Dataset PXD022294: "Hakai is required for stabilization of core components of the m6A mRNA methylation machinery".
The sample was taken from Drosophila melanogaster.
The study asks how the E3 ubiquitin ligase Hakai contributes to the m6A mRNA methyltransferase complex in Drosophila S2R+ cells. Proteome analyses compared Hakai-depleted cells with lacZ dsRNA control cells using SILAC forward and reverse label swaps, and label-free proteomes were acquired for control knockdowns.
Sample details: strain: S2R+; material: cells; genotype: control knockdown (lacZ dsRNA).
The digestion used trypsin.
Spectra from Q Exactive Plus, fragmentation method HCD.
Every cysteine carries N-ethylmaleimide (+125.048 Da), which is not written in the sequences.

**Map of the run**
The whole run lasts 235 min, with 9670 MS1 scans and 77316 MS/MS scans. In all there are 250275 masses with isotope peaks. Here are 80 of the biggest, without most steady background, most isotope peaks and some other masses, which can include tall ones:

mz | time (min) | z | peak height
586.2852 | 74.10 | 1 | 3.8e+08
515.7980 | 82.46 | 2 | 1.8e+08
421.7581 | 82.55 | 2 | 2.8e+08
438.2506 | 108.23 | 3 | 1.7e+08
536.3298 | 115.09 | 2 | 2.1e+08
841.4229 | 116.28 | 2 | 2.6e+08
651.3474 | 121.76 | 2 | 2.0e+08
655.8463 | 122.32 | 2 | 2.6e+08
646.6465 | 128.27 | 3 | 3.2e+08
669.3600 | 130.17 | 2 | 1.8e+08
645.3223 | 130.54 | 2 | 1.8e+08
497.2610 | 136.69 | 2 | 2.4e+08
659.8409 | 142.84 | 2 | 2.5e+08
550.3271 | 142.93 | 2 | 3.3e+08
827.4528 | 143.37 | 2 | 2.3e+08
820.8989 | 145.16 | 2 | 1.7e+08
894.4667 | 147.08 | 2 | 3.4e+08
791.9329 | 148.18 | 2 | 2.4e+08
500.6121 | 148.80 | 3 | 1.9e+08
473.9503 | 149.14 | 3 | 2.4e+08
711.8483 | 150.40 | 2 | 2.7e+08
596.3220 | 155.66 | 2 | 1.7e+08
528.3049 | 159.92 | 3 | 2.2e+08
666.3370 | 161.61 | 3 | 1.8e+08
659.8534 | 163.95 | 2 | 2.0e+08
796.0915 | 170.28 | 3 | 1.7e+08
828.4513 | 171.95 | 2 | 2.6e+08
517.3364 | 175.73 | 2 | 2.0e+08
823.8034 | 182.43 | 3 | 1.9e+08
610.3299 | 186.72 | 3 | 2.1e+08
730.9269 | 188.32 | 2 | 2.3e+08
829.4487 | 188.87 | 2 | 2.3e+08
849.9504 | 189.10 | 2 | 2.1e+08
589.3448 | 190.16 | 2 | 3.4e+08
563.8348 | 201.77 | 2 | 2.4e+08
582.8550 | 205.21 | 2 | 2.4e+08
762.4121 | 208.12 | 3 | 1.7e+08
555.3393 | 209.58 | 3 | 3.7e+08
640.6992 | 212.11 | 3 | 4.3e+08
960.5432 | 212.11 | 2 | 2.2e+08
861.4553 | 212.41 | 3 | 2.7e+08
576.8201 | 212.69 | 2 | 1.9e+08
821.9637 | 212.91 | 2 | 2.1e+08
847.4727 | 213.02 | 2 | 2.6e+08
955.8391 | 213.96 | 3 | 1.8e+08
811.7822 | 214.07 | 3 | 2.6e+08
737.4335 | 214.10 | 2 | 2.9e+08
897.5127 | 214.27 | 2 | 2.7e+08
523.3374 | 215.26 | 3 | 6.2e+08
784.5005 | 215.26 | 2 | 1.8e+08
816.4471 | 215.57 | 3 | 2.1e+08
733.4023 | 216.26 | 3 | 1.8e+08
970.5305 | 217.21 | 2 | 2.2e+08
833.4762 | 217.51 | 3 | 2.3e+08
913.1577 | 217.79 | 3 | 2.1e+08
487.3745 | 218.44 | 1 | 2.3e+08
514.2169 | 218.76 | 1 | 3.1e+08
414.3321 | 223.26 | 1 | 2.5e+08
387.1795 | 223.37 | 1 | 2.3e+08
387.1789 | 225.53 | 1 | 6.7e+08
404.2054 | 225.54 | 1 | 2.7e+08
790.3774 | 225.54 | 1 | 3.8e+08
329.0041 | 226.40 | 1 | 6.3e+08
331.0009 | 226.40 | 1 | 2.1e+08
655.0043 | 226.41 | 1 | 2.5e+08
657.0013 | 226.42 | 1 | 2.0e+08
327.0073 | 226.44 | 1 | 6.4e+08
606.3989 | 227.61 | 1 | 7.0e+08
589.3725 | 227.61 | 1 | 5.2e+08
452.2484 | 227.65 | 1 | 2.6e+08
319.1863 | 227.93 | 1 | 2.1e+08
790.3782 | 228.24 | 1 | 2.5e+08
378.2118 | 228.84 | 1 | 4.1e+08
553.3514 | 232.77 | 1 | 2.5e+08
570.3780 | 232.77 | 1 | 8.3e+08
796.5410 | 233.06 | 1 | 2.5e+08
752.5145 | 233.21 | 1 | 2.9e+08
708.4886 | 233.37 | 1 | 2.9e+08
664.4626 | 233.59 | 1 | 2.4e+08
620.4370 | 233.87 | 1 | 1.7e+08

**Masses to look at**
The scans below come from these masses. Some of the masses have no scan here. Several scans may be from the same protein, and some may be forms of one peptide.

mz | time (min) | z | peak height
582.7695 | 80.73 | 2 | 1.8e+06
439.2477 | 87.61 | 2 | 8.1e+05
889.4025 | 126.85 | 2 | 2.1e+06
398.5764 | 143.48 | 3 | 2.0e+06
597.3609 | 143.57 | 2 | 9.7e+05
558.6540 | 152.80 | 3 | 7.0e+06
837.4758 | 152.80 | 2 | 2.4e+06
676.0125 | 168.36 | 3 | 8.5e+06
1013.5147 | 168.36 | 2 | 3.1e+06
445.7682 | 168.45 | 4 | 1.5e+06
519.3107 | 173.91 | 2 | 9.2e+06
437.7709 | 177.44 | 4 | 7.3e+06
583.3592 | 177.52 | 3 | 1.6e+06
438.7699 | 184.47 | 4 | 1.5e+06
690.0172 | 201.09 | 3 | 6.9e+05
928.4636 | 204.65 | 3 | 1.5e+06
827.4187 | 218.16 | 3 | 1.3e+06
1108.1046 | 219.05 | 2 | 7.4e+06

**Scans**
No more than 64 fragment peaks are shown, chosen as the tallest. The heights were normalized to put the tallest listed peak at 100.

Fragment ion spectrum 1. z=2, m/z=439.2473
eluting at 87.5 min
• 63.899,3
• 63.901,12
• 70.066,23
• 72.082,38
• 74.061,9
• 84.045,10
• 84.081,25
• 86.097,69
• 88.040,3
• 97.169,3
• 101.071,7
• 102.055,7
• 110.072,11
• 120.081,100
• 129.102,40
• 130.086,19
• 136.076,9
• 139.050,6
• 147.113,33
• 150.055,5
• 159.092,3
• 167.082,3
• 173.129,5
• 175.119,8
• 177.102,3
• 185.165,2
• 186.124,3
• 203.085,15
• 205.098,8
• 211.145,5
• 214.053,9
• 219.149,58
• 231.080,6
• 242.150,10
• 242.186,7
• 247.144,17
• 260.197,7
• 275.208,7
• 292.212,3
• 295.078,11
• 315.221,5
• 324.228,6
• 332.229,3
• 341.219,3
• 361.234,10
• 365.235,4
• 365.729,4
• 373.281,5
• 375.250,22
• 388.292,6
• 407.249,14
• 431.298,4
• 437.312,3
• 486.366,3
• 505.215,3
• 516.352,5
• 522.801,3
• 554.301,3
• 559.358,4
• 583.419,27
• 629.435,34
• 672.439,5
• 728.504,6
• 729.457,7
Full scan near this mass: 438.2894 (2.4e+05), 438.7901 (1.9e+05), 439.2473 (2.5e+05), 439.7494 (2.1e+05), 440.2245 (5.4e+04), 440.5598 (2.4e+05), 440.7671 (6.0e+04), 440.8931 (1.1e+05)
Rank 1: M[Oxidation]M[Oxidation]PLLLK 0.99
Source protein: Nucleolar pre-ribosomal-associated protein 1 (Dmel\CG12499, Q9VD07)
Ions assigned: 147.113 (y1), 260.197 (y2), 373.281 (y3), 486.366 (y4), 583.419 (y5), 292.212 (y5 2+), 365.729 (y6 2+), 295.078 (b2), 505.215 (b4), 129.102 (y1-H2O), 130.086 (y1-NH3), 242.186 (y2-H2O), 231.080 (b2-CH4SO), 554.301 (b5-CH4SO), 407.249 (prec-CH4SO 2+), 324.228 (int PLL), 437.312 (int PLLL), 70.066 (imm P), 84.081 (imm K-NH3), 86.097 (imm L/I)

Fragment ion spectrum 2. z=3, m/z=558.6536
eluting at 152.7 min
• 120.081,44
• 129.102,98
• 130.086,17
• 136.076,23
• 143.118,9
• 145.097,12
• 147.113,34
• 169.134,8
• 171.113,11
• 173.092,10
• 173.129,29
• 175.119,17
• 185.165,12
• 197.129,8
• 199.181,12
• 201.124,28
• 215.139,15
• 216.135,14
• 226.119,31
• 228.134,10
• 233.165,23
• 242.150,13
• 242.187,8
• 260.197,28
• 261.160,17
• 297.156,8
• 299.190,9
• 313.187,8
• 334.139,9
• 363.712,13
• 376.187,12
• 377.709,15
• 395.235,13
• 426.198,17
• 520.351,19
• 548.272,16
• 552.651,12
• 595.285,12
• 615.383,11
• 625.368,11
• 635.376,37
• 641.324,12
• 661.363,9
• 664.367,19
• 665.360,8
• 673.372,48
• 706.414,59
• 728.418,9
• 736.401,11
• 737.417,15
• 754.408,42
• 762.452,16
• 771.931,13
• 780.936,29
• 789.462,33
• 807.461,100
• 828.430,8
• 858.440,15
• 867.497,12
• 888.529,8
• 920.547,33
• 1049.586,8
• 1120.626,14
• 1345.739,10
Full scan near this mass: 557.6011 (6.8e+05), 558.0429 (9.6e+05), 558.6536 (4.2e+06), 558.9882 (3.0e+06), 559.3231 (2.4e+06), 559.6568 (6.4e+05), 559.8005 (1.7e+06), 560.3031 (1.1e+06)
Rank 1: LSKPQAELTADFLIK 0.99
Source protein: Nucleolar pre-ribosomal-associated protein 1 (Dmel\CG12499, Q9VD07)
Ions assigned: 147.113 (y1), 260.197 (y2), 520.351 (y4), 635.376 (y5), 706.414 (y6), 807.461 (y7), 920.547 (y8), 1049.586 (y9), 1120.626 (y10), 1345.739 (y12), 673.372 (y12 2+), 737.417 (y13 2+), 780.936 (y14 2+), 201.124 (b2), 625.368 (b6), 313.187 (b6 2+), 754.408 (b7), 377.709 (b7 2+), 867.497 (b8), 129.102 (y1-H2O), 130.086 (y1-NH3), 242.187 (y2-H2O), 664.367 (y12-H2O 2+), 728.418 (y13-H2O 2+), 771.931 (y14-H2O 2+), 736.401 (b7-H2O), 173.129 (a2), 552.651 (prec-H2O 3+), 145.097 (int TA-CO), 173.092 (int TA), 197.129 (int LT-H2O), 215.139 (int LT), 216.135 (int SK), 226.119 (int PQ), 233.165 (int FL-CO), 261.160 (int FL), 297.156 (int PQA), 334.139 (int ADF), 376.187 (int DFL), 426.198 (int PQAE), 120.081 (imm F)

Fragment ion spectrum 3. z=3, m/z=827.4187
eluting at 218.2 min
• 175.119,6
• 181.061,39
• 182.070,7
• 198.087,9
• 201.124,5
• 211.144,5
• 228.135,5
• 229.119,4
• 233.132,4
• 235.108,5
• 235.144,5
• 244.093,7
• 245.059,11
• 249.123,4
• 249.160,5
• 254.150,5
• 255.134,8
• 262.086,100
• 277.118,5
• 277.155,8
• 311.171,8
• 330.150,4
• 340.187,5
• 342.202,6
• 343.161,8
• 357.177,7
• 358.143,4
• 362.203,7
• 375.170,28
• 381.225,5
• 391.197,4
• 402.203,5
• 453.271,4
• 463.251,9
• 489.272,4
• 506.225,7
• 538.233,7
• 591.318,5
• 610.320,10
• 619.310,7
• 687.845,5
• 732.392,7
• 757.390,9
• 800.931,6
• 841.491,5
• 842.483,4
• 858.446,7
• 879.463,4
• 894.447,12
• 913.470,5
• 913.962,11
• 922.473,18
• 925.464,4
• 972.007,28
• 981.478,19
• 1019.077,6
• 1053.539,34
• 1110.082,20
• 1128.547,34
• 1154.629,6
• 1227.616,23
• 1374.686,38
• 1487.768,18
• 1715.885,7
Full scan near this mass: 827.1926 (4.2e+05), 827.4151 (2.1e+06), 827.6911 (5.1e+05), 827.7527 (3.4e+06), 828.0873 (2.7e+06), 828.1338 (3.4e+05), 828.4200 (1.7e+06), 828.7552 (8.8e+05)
Rank 1: NM[Oxidation]IYVQDLLFVFSHFFTSQK 0.99
Source protein: Nucleolar pre-ribosomal-associated protein 1 (Dmel\CG12499, Q9VD07)
Ions assigned: 362.203 (y3), 463.251 (y4), 610.320 (y5), 757.390 (y6), 894.447 (y7), 981.478 (y8), 1128.547 (y9), 1227.616 (y10), 1374.686 (y11), 687.845 (y11 2+), 1487.768 (y12), 800.931 (y13 2+), 1715.885 (y14), 858.446 (y14 2+), 922.473 (y15 2+), 972.007 (y16 2+), 1053.539 (y17 2+), 1110.082 (y18 2+), 262.086 (b2), 375.170 (b3), 538.233 (b4), 913.470 (y15-H2O 2+), 913.962 (y15-NH3 2+), 198.087 (b2-CH4SO), 245.059 (b2-NH3), 311.171 (b3-CH4SO), 358.143 (b3-NH3), 201.124 (int DL-CO), 228.135 (int VQ), 229.119 (int DL), 235.108 (int FS), 244.093 (int QD), 249.123 (int FT), 249.160 (int IY-CO), 277.155 (int IY), 342.202 (int DLL), 343.161 (int VQD), 357.177 (int QDL), 391.197 (int YVQ), 489.272 (int DLLF), 506.225 (int YVQD)

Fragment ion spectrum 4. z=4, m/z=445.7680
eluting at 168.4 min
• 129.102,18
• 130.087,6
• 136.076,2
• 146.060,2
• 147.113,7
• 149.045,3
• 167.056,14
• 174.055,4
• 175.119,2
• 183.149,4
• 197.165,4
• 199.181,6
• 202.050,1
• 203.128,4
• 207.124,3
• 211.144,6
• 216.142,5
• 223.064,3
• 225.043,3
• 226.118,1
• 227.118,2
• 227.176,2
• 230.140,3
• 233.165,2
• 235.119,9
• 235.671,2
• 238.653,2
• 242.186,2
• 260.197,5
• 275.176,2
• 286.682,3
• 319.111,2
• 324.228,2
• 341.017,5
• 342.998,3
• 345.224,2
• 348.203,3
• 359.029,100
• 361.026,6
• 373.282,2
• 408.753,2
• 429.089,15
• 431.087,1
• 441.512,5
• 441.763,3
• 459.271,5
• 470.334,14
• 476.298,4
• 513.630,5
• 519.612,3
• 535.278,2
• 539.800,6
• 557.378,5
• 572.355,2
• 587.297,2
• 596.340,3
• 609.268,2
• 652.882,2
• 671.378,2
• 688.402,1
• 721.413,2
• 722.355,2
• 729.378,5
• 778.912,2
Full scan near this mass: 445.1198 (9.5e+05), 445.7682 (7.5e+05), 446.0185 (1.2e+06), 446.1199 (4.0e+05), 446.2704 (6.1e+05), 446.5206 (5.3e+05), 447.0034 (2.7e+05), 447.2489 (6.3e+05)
Rank 1: KLPHLIFDKW[Dioxidation]PLLK 0.90
Source protein: Nucleolar pre-ribosomal-associated protein 1 (Dmel\CG12499, Q9VD07)
Ions assigned: 147.113 (y1), 260.197 (y2), 373.282 (y3), 470.334 (y4), 235.671 (y4 2+), 688.402 (y5), 408.753 (y6 2+), 539.800 (y8 2+), 596.340 (y9 2+), 652.882 (y10 2+), 721.413 (y11 2+), 513.630 (y12 3+), 242.186 (b2), 476.298 (b4), 238.653 (b4 2+), 129.102 (y1-H2O), 130.087 (y1-NH3), 671.378 (y5-NH3), 459.271 (b4-NH3), 230.140 (b4-NH3 2+), 572.355 (b5-NH3), 286.682 (b5-NH3 2+), 441.512 (prec-NH3 4+), 324.228 (int PLL), 348.203 (int LPH), 609.268 (int FDKW[Dioxidation]), 441.763 (prec-NH3 4+ M+1)

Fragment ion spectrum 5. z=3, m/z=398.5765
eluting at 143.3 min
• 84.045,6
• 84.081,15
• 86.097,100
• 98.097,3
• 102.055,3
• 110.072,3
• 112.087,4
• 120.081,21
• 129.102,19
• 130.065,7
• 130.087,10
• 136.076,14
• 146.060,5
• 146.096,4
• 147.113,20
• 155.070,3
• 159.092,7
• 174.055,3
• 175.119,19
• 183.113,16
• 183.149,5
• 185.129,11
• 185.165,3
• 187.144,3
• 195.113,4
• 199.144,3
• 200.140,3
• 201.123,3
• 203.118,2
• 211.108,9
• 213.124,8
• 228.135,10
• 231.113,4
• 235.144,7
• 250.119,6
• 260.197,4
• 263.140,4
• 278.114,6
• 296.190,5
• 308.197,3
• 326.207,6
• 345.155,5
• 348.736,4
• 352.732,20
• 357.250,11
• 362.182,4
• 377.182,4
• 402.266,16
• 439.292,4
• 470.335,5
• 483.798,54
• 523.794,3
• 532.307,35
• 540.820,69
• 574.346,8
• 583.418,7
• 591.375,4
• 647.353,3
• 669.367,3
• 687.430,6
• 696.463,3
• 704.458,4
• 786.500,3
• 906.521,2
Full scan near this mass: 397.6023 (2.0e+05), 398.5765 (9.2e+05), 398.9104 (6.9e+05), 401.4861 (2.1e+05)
Rank 1: LNYVIFLRR 0.99
Source protein: Nucleolar pre-ribosomal-associated protein 1 (Dmel\CG12499, Q9VD07)
Ions assigned: 175.119 (y1), 591.375 (y4), 296.190 (y4 2+), 704.458 (y5), 352.732 (y5 2+), 402.266 (y6 2+), 483.798 (y7 2+), 540.820 (y8 2+), 228.135 (b2), 574.346 (y4-NH3), 687.430 (y5-NH3), 786.500 (y6-NH3), 532.307 (y8-NH3 2+), 211.108 (b2-NH3), 200.140 (a2), 235.144 (int YV-CO), 250.119 (int NY-CO), 263.140 (int YV), 278.114 (int NY), 377.182 (int NYV), 86.097 (imm L/I), 112.087 (imm R-NH3), 120.081 (imm F), 136.076 (imm Y)

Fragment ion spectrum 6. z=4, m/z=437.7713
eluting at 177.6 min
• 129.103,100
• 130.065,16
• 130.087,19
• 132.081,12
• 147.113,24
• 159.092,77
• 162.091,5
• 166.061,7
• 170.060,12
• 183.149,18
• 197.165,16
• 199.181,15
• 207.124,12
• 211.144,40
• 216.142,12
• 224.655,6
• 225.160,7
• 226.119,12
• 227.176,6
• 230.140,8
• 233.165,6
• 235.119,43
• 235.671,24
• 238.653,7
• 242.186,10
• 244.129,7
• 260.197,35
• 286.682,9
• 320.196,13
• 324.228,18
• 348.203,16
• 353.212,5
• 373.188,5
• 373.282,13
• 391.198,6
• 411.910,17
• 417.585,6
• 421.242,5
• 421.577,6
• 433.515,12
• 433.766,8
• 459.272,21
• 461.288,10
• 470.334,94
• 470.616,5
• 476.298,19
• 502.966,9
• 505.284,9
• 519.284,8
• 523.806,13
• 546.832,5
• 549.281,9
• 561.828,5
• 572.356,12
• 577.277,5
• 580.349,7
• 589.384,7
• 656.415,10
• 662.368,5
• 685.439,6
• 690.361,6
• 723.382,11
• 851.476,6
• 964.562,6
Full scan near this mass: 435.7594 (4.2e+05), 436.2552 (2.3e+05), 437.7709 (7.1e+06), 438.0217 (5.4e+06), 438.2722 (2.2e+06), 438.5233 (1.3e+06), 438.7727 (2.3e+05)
Against scan 4, the neutral mass is about 31.99 Da lighter. Recurring here: scan 4's b2, b4, b4 2+, y1, y2, y3, y4 and y4 2+. Shifted by that mass, divided by the ion's charge: scan 4's y5 to 656.415, y8 2+ to 523.806, y9 2+ to 580.349, y12 3+ to 502.966.
Rank 1: KLPHLIFDKWPLLK 0.99
Source protein: Nucleolar pre-ribosomal-associated protein 1 (Dmel\CG12499, Q9VD07)
Ions assigned: 147.113 (y1), 260.197 (y2), 373.282 (y3), 470.334 (y4), 235.671 (y4 2+), 656.415 (y5), 523.806 (y8 2+), 580.349 (y9 2+), 470.616 (y11 3+), 353.212 (y11 4+), 502.966 (y12 3+), 242.186 (b2), 476.298 (b4), 238.653 (b4 2+), 589.384 (b5), 964.562 (b8), 546.832 (b9 2+), 459.272 (b11 3+), 129.103 (y1-H2O), 130.087 (y1-NH3), 320.196 (y5-NH3 2+), 225.160 (b2-NH3), 230.140 (b4-NH3 2+), 572.356 (b5-NH3), 286.682 (b5-NH3 2+), 685.439 (b6-NH3), 433.515 (prec-NH3 4+), 183.149 (int LP-CO), 199.181 (int LI-CO), 207.124 (int PH-CO), 211.144 (int LP), 227.176 (int LI), 235.119 (int PH), 244.129 (int DK), 324.228 (int PLL), 348.203 (int LPH), 391.198 (int FDK), 461.288 (int LPHL), 577.277 (int FDKW), 723.382 (int PHLIFD), 159.092 (imm W), 433.766 (prec-NH3 4+ M+1)

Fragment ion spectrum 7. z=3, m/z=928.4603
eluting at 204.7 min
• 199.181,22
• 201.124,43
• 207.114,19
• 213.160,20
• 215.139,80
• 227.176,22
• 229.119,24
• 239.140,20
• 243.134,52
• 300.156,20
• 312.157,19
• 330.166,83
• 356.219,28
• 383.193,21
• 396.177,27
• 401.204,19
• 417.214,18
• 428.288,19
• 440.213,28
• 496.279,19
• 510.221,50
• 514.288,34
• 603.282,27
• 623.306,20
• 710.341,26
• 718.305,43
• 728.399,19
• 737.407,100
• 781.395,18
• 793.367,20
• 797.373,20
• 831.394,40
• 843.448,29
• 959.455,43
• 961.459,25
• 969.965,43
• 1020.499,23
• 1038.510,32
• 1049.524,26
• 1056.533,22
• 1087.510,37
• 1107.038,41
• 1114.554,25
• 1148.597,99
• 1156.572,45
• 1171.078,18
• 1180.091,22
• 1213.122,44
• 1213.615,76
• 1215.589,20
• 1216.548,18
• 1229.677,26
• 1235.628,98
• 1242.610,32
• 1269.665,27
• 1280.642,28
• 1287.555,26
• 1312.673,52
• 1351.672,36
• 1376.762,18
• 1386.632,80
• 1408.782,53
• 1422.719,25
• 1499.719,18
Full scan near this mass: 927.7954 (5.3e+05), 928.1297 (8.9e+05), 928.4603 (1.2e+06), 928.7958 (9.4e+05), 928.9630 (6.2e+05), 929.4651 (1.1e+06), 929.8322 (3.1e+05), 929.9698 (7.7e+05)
Rank 1: TLDIALDTPVDQLGNQQQLDECVK picked at isotope +2 0.95
Source protein: Nucleolar pre-ribosomal-associated protein 1 (Dmel\CG12499, Q9VD07)
Ions assigned: 603.282 (y4), 718.305 (y5), 831.394 (y6), 959.455 (y7), 1087.510 (y8), 1386.632 (y11), 1499.719 (y12), 969.965 (y16 2+), 1020.499 (y17 2+), 215.139 (b2), 330.166 (b3), 514.288 (b5), 843.448 (b8), 961.459 (y16-NH3 2+), 312.157 (b3-H2O), 496.279 (b5-H2O), 300.156 (int DIA), 401.204 (int ALDT), 440.213 (int PVDQ)

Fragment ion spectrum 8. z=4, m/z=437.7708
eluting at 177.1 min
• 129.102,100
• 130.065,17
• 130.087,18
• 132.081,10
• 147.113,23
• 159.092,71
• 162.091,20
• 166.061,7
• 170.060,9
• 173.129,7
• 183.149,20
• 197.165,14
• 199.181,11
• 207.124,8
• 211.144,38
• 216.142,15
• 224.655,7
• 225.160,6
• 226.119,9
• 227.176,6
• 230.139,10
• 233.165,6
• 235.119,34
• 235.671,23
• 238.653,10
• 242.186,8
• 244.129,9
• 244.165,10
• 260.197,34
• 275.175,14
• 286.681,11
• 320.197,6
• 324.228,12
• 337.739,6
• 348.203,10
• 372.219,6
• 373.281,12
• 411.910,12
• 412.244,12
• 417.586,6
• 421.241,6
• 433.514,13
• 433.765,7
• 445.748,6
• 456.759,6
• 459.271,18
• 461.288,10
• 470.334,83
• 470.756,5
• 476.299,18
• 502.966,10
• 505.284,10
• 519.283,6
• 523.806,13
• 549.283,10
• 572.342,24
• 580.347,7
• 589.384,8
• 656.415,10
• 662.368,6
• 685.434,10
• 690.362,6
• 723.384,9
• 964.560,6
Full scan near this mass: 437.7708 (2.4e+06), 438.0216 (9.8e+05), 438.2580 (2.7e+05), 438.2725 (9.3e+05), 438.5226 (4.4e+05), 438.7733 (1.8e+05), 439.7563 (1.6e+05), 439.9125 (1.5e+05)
The same precursor as scan 6 and at about the same time. Shared peaks include scan 6's y2, y3, y4, y4 2+, y5, y8 2+, y9 2+ and y12 3+.
Rank 1: KLPHLIFDKWPLLK 0.99
Source protein: Nucleolar pre-ribosomal-associated protein 1 (Dmel\CG12499, Q9VD07)
Ions assigned: 147.113 (y1), 260.197 (y2), 373.281 (y3), 470.334 (y4), 235.671 (y4 2+), 656.415 (y5), 523.806 (y8 2+), 580.347 (y9 2+), 502.966 (y12 3+), 242.186 (b2), 476.299 (b4), 238.653 (b4 2+), 589.384 (b5), 964.560 (b8), 459.271 (b11 3+), 129.102 (y1-H2O), 130.087 (y1-NH3), 320.197 (y5-NH3 2+), 225.160 (b2-NH3), 230.139 (b4-NH3 2+), 286.681 (b5-NH3 2+), 685.434 (b6-NH3), 433.514 (prec-NH3 4+), 183.149 (int LP-CO), 199.181 (int LI-CO), 207.124 (int PH-CO), 211.144 (int LP), 227.176 (int LI), 235.119 (int PH), 244.129 (int DK), 324.228 (int PLL), 348.203 (int LPH), 461.288 (int LPHL), 723.384 (int PHLIFD), 159.092 (imm W), 433.765 (prec-NH3 4+ M+1)

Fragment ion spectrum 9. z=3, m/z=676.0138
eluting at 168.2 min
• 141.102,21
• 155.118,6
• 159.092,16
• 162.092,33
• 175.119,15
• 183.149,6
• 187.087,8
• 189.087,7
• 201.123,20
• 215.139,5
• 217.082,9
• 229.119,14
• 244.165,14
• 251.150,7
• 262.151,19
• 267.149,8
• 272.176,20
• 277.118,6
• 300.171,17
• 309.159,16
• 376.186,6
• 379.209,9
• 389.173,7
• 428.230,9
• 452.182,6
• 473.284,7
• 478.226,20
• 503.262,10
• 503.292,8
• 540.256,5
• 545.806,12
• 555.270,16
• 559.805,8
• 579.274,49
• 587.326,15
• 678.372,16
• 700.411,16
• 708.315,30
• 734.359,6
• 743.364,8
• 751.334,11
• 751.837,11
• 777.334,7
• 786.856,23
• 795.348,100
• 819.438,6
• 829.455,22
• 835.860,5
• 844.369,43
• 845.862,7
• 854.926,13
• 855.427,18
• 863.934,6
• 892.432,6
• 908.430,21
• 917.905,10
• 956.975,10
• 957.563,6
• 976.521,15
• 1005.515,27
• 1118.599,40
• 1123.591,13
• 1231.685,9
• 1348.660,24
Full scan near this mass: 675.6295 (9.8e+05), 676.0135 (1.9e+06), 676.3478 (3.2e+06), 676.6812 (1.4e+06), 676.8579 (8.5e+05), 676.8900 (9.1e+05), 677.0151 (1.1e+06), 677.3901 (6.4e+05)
Rank 1: LWQLHPTELLSETSESR 0.99
Source protein: Nucleolar pre-ribosomal-associated protein 1 (Dmel\CG12499, Q9VD07)
Ions assigned: 175.119 (y1), 262.151 (y2), 478.226 (y4), 579.274 (y5), 708.315 (y6), 795.348 (y7), 908.430 (y8), 1348.660 (y12), 743.364 (y13 2+), 863.934 (y15 2+), 956.975 (y16 2+), 300.171 (b2), 428.230 (b3), 678.372 (b5), 1005.515 (b8), 503.262 (b8 2+), 1118.599 (b9), 559.805 (b9 2+), 1231.685 (b10), 777.334 (y7-H2O), 389.173 (y7-H2O 2+), 734.359 (y13-H2O 2+), 854.926 (y15-H2O 2+), 855.427 (y15-NH3 2+), 379.209 (b6-H2O 2+), 272.176 (a2), 189.087 (int TS), 201.123 (int LS), 217.082 (int SE), 251.150 (int LH), 159.092 (imm W)

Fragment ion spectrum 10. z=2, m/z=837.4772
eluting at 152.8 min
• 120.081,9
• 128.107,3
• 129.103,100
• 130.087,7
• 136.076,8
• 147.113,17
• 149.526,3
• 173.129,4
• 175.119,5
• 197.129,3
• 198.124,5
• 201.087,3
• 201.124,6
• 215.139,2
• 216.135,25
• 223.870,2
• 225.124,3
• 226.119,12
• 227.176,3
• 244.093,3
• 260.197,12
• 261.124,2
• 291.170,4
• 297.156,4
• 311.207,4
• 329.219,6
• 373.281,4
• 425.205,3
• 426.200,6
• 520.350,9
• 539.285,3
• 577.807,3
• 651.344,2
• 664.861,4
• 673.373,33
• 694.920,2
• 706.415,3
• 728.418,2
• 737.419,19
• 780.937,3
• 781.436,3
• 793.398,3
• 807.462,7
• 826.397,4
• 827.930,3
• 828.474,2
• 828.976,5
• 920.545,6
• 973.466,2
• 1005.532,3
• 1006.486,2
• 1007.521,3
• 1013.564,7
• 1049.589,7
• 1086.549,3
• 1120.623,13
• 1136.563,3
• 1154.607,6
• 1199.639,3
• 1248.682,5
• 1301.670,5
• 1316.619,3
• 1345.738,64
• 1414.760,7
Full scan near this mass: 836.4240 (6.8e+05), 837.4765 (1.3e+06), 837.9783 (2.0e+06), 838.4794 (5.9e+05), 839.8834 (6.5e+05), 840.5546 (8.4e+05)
Same neutral mass as scan 2, at another charge and at about the same time. The peaks in common include scan 2's y7, y8, y9, y10, y12, y12 2+, y13 2+ and y14 2+.
Rank 1: LSKPQAELTADFLIK 0.99
Source protein: Nucleolar pre-ribosomal-associated protein 1 (Dmel\CG12499, Q9VD07)
Ions assigned: 147.113 (y1), 260.197 (y2), 373.281 (y3), 520.350 (y4), 706.415 (y6), 807.462 (y7), 920.545 (y8), 1049.589 (y9), 1120.623 (y10), 1248.682 (y11), 1345.738 (y12), 673.373 (y12 2+), 737.419 (y13 2+), 780.937 (y14 2+), 201.124 (b2), 329.219 (b3), 1154.607 (b11), 577.807 (b11 2+), 1301.670 (b12), 651.344 (b12 2+), 1414.760 (b13), 129.103 (y1-H2O), 130.087 (y1-NH3), 664.861 (y12-NH3 2+), 728.418 (y13-H2O 2+), 311.207 (b3-H2O), 173.129 (a2), 828.474 (prec-H2O 2+), 197.129 (int LT-H2O), 198.124 (int PQ-CO), 201.087 (int AE), 215.139 (int LT), 216.135 (int SK), 226.119 (int PQ), 227.176 (int LI), 297.156 (int PQA), 426.200 (int PQAE), 539.285 (int PQAEL), 120.081 (imm F), 781.436 (y14 2+ M+1)

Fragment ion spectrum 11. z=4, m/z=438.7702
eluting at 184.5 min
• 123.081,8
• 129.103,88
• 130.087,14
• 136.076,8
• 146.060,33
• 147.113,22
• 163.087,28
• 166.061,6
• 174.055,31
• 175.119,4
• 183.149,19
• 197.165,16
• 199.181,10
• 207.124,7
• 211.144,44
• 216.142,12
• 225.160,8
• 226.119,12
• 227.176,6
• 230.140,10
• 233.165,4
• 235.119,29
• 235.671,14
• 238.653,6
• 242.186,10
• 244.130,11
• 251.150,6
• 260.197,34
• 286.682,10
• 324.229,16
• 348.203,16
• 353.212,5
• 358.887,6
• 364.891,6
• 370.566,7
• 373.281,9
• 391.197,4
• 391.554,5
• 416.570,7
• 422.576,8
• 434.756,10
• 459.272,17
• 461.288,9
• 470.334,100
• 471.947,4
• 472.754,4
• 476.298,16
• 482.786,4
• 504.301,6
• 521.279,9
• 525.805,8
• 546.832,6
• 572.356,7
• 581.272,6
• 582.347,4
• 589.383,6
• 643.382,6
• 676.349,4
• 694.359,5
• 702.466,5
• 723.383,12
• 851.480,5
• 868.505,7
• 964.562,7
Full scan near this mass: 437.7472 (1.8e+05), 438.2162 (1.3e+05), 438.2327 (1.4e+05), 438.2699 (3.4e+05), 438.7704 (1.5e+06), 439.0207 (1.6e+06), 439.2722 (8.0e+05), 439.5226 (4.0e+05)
Relative to scan 6, the neutral mass is about 4.00 Da heavier. The peaks in common include scan 6's b5, b8, b9 2+, y1, y2, y3, y4 and y4 2+. Shifted by that mass, divided by the ion's charge: that scan's y8 2+ to 525.805, y9 2+ to 582.347, y11 3+ to 471.947, y12 3+ to 504.301.
Rank 1: KLPHLIFDKW[Trp->Kynurenin]PLLK 0.90
Source protein: Nucleolar pre-ribosomal-associated protein 1 (Dmel\CG12499, Q9VD07)
Ions assigned: 147.113 (y1), 260.197 (y2), 373.281 (y3), 470.334 (y4), 235.671 (y4 2+), 525.805 (y8 2+), 582.347 (y9 2+), 471.947 (y11 3+), 504.301 (y12 3+), 242.186 (b2), 476.298 (b4), 238.653 (b4 2+), 589.383 (b5), 702.466 (b6), 964.562 (b8), 482.786 (b8 2+), 546.832 (b9 2+), 364.891 (b9 3+), 129.103 (y1-H2O), 130.087 (y1-NH3), 643.382 (y5-NH3), 225.160 (b2-NH3), 459.272 (b4-NH3), 230.140 (b4-NH3 2+), 572.356 (b5-NH3), 286.682 (b5-NH3 2+), 324.229 (int PLL), 348.203 (int LPH), 391.197 (int FDK), 461.288 (int LPHL), 581.272 (int FDKW[Trp->Kynurenin]), 723.383 (int PHLIFD)

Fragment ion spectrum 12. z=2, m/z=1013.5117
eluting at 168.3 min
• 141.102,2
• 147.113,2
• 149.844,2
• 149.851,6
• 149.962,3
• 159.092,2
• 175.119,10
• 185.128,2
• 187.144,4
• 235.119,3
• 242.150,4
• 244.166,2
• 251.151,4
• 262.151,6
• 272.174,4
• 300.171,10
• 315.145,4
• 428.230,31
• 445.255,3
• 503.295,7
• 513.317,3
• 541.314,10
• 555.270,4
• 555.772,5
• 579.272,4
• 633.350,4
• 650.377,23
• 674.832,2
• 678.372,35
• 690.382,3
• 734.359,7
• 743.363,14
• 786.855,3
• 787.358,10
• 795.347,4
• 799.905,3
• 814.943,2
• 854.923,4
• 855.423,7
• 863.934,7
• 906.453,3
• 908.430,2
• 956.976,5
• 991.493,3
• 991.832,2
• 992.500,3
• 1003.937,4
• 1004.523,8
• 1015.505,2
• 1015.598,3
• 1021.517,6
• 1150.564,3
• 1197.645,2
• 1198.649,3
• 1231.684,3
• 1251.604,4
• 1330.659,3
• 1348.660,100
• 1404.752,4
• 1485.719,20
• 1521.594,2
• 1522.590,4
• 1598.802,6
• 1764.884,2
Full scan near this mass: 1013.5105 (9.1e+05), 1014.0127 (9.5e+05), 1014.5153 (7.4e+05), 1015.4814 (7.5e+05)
The same neutral mass as scan 9, at another charge and at about the same time. Shared peaks include scan 9's y2, y5, y7, y8, y12, y13 2+, y15 2+ and y16 2+.
Rank 1: LWQLHPTELLSETSESR 0.99
Source protein: Nucleolar pre-ribosomal-associated protein 1 (Dmel\CG12499, Q9VD07)
Ions assigned: 175.119 (y1), 262.151 (y2), 579.272 (y5), 795.347 (y7), 908.430 (y8), 1021.517 (y9), 1150.564 (y10), 1251.604 (y11), 1348.660 (y12), 674.832 (y12 2+), 1485.719 (y13), 743.363 (y13 2+), 1598.802 (y14), 799.905 (y14 2+), 863.934 (y15 2+), 956.976 (y16 2+), 300.171 (b2), 428.230 (b3), 541.314 (b4), 678.372 (b5), 1231.684 (b10), 1764.884 (b15), 1330.659 (y12-H2O), 734.359 (y13-H2O 2+), 854.923 (y15-H2O 2+), 855.423 (y15-NH3 2+), 272.174 (a2), 513.317 (a4), 650.377 (a5), 235.119 (int HP), 242.150 (int QL), 251.151 (int LH), 315.145 (int WQ), 159.092 (imm W)

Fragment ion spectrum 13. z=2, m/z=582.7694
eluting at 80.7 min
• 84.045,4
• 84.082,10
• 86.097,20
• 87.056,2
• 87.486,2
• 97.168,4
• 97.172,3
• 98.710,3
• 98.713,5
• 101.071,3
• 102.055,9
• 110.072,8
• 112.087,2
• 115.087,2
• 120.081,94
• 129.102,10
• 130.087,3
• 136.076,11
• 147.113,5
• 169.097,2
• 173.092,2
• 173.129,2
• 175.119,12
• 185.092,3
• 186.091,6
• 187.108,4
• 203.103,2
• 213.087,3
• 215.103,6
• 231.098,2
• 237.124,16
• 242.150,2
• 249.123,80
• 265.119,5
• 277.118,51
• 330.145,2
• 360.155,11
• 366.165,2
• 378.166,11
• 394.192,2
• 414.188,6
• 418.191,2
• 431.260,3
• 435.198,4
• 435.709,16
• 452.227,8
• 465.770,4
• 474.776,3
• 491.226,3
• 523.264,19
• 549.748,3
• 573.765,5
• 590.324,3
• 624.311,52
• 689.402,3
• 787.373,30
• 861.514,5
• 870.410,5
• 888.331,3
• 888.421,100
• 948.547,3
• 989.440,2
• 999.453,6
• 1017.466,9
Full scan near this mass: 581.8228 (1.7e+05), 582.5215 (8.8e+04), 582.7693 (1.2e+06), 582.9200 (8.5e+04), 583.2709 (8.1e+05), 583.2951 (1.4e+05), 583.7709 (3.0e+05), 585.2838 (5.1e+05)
Rank 1: FETYTANYR 0.99
Source protein: Nucleolar pre-ribosomal-associated protein 1 (Dmel\CG12499, Q9VD07)
Ions assigned: 175.119 (y1), 452.227 (y3), 523.264 (y4), 624.311 (y5), 787.373 (y6), 394.192 (y6 2+), 888.421 (y7), 1017.466 (y8), 277.118 (b2), 378.166 (b3), 435.198 (y3-NH3), 870.410 (y7-H2O), 435.709 (y7-H2O 2+), 999.453 (y8-H2O), 360.155 (b3-H2O), 249.123 (a2), 573.765 (prec-H2O 2+), 173.092 (int TA), 203.103 (int ET-CO), 213.087 (int ET-H2O), 231.098 (int ET), 237.124 (int TY-CO), 265.119 (int TY), 366.165 (int TYT), 84.045 (imm E-H2O), 87.056 (imm N), 102.055 (imm E), 112.087 (imm R-NH3), 120.081 (imm F), 136.076 (imm Y)

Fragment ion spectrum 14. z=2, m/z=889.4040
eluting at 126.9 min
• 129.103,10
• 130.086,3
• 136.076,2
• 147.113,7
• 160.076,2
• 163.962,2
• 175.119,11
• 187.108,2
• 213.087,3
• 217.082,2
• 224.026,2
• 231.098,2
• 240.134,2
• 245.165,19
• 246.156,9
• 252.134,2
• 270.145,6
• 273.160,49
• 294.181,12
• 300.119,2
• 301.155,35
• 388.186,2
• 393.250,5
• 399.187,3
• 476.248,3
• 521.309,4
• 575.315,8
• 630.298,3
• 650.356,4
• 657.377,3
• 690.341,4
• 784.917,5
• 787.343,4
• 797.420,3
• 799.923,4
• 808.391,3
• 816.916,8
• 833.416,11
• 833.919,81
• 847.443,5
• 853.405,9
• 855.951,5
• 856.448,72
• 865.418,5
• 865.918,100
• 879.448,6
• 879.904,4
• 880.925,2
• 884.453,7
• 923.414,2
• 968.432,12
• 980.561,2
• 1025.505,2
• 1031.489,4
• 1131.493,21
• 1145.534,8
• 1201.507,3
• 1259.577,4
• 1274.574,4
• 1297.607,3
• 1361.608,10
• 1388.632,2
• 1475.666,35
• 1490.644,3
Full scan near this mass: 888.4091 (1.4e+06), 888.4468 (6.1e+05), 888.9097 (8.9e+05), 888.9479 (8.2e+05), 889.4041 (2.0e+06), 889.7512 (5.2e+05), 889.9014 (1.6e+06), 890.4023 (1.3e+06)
Rank 1: VSTESENM[Oxidation]SFEQVFK 0.90
Source protein: Nucleolar pre-ribosomal-associated protein 1 (Dmel\CG12499, Q9VD07)
Ions assigned: 147.113 (y1), 294.181 (y2), 393.250 (y3), 521.309 (y4), 650.356 (y5), 797.420 (y6), 884.453 (y7), 1031.489 (y8), 1145.534 (y9), 1274.574 (y10), 1361.608 (y11), 1490.644 (y12), 187.108 (b2), 129.103 (y1-H2O), 130.086 (y1-NH3), 1297.607 (y11-CH4SO), 787.343 (y13-H2O 2+), 270.145 (b3-H2O), 399.187 (b4-H2O)

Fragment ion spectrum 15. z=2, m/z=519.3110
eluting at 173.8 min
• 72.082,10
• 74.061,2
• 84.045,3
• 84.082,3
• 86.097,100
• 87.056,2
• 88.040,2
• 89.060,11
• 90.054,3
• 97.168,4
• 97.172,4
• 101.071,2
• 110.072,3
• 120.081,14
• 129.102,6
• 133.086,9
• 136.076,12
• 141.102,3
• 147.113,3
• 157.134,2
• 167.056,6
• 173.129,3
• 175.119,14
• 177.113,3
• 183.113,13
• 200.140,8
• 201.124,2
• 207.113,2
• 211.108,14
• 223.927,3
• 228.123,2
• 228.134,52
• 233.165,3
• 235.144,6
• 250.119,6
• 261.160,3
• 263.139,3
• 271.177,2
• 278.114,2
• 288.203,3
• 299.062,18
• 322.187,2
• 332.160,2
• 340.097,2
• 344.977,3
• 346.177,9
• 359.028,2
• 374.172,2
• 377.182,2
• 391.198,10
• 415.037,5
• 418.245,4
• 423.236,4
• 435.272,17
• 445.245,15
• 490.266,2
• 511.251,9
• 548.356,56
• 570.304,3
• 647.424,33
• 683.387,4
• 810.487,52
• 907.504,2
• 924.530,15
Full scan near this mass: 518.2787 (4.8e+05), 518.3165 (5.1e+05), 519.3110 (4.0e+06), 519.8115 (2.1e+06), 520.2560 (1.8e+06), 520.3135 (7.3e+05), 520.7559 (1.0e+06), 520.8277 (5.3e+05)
Compared with scan 5, the neutral mass is about 156.10 Da lighter. Shared peaks include scan 5's b2 and y1. Shifted by that mass: that scan's y4 to 435.272 (y3 here), y5 to 548.356 (y4 here).
Rank 1: LNYVIFLR 0.99
Source protein: Nucleolar pre-ribosomal-associated protein 1 (Dmel\CG12499, Q9VD07)
Ions assigned: 175.119 (y1), 288.203 (y2), 435.272 (y3), 548.356 (y4), 647.424 (y5), 810.487 (y6), 924.530 (y7), 228.134 (b2), 391.198 (b3), 490.266 (b4), 271.177 (y2-NH3), 418.245 (y3-NH3), 907.504 (y7-NH3), 211.108 (b2-NH3), 374.172 (b3-NH3), 200.140 (a2), 233.165 (int IF-CO), 235.144 (int YV-CO), 250.119 (int NY-CO), 261.160 (int IF), 263.139 (int YV), 278.114 (int NY), 377.182 (int NYV), 72.082 (imm V), 86.097 (imm L/I), 87.056 (imm N), 120.081 (imm F), 136.076 (imm Y)

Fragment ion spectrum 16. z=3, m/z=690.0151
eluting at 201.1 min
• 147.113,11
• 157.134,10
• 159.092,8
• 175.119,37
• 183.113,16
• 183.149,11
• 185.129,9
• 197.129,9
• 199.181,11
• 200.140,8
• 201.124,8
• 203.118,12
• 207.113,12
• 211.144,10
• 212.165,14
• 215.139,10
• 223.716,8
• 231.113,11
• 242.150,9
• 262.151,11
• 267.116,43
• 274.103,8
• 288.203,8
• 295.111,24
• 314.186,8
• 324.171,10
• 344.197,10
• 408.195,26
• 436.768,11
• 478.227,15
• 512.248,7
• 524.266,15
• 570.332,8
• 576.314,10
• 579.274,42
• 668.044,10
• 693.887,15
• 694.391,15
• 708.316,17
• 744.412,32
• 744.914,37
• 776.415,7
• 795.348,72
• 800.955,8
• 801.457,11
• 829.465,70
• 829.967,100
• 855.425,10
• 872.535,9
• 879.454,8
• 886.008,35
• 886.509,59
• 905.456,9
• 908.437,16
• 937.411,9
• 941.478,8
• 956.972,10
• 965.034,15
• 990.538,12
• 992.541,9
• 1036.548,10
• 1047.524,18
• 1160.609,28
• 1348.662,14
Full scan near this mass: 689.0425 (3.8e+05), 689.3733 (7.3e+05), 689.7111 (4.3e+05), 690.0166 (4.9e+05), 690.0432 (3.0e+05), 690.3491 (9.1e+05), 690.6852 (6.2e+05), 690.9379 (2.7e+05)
Against scan 9, the neutral mass is about 42.00 Da heavier. Recurring here: that scan's y2, y4, y5, y6, y7, y8, y12 and y16 2+. Shifted by that mass, divided by the ion's charge: scan 9's b8 to 1047.524, b8 2+ to 524.266, b9 to 1160.609.
Rank 1: [Acetyl]-LWQLHPTELLSETSESR 0.85; something unlisted 0.15
Source protein: Nucleolar pre-ribosomal-associated protein 1 (Dmel\CG12499, Q9VD07)
Ions assigned: 175.119 (y1), 262.151 (y2), 478.227 (y4), 579.274 (y5), 708.316 (y6), 795.348 (y7), 908.437 (y8), 1348.662 (y12), 956.972 (y16 2+), 1047.524 (b8), 524.266 (b8 2+), 1160.609 (b9), 855.425 (y15-NH3 2+), 324.171 (b2-H2O), 314.186 (a2), 159.092 (imm W)

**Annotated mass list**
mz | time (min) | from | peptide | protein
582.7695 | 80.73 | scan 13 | FETYTANYR | Nucleolar pre-ribosomal-associated protein 1 (Q9VD07)
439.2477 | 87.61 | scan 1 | M[Oxidation]M[Oxidation]PLLLK | Nucleolar pre-ribosomal-associated protein 1 (Q9VD07)
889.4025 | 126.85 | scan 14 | VSTESENM[Oxidation]SFEQVFK | Nucleolar pre-ribosomal-associated protein 1 (Q9VD07)
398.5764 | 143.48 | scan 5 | LNYVIFLRR | Nucleolar pre-ribosomal-associated protein 1 (Q9VD07)
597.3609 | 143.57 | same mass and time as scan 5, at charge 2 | LNYVIFLRR | Nucleolar pre-ribosomal-associated protein 1 (Q9VD07)
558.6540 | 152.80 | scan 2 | LSKPQAELTADFLIK | Nucleolar pre-ribosomal-associated protein 1 (Q9VD07)
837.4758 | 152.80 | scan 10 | LSKPQAELTADFLIK | Nucleolar pre-ribosomal-associated protein 1 (Q9VD07)
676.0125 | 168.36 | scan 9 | LWQLHPTELLSETSESR | Nucleolar pre-ribosomal-associated protein 1 (Q9VD07)
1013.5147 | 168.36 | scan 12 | LWQLHPTELLSETSESR | Nucleolar pre-ribosomal-associated protein 1 (Q9VD07)
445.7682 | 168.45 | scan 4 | KLPHLIFDKW[Dioxidation]PLLK | Nucleolar pre-ribosomal-associated protein 1 (Q9VD07)
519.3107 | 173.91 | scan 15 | LNYVIFLR | Nucleolar pre-ribosomal-associated protein 1 (Q9VD07)
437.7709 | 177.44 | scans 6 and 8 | KLPHLIFDKWPLLK | Nucleolar pre-ribosomal-associated protein 1 (Q9VD07)
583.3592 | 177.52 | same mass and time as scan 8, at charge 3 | KLPHLIFDKWPLLK | Nucleolar pre-ribosomal-associated protein 1 (Q9VD07)
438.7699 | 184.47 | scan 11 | KLPHLIFDKW[Trp->Kynurenin]PLLK | Nucleolar pre-ribosomal-associated protein 1 (Q9VD07)
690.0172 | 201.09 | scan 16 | [Acetyl]-LWQLHPTELLSETSESR | Nucleolar pre-ribosomal-associated protein 1 (Q9VD07)
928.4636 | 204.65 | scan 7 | TLDIALDTPVDQLGNQQQLDECVK picked at isotope +2 | Nucleolar pre-ribosomal-associated protein 1 (Q9VD07)
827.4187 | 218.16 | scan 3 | NM[Oxidation]IYVQDLLFVFSHFFTSQK | Nucleolar pre-ribosomal-associated protein 1 (Q9VD07)
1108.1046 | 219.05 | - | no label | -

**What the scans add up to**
- Scans 1, 2, 3, 4, 5, 6, 7, 8, 9, 10, 11, 12, 13, 14, 15 and 16: 10 peptides of Nucleolar pre-ribosomal-associated protein 1 (Dmel\CG12499, Q9VD07). These scans cover residues 813-819, 877-890, 895-909, 939-973, 1012-1037, 1048-1056 and 1062-1085 of its 2059 residues.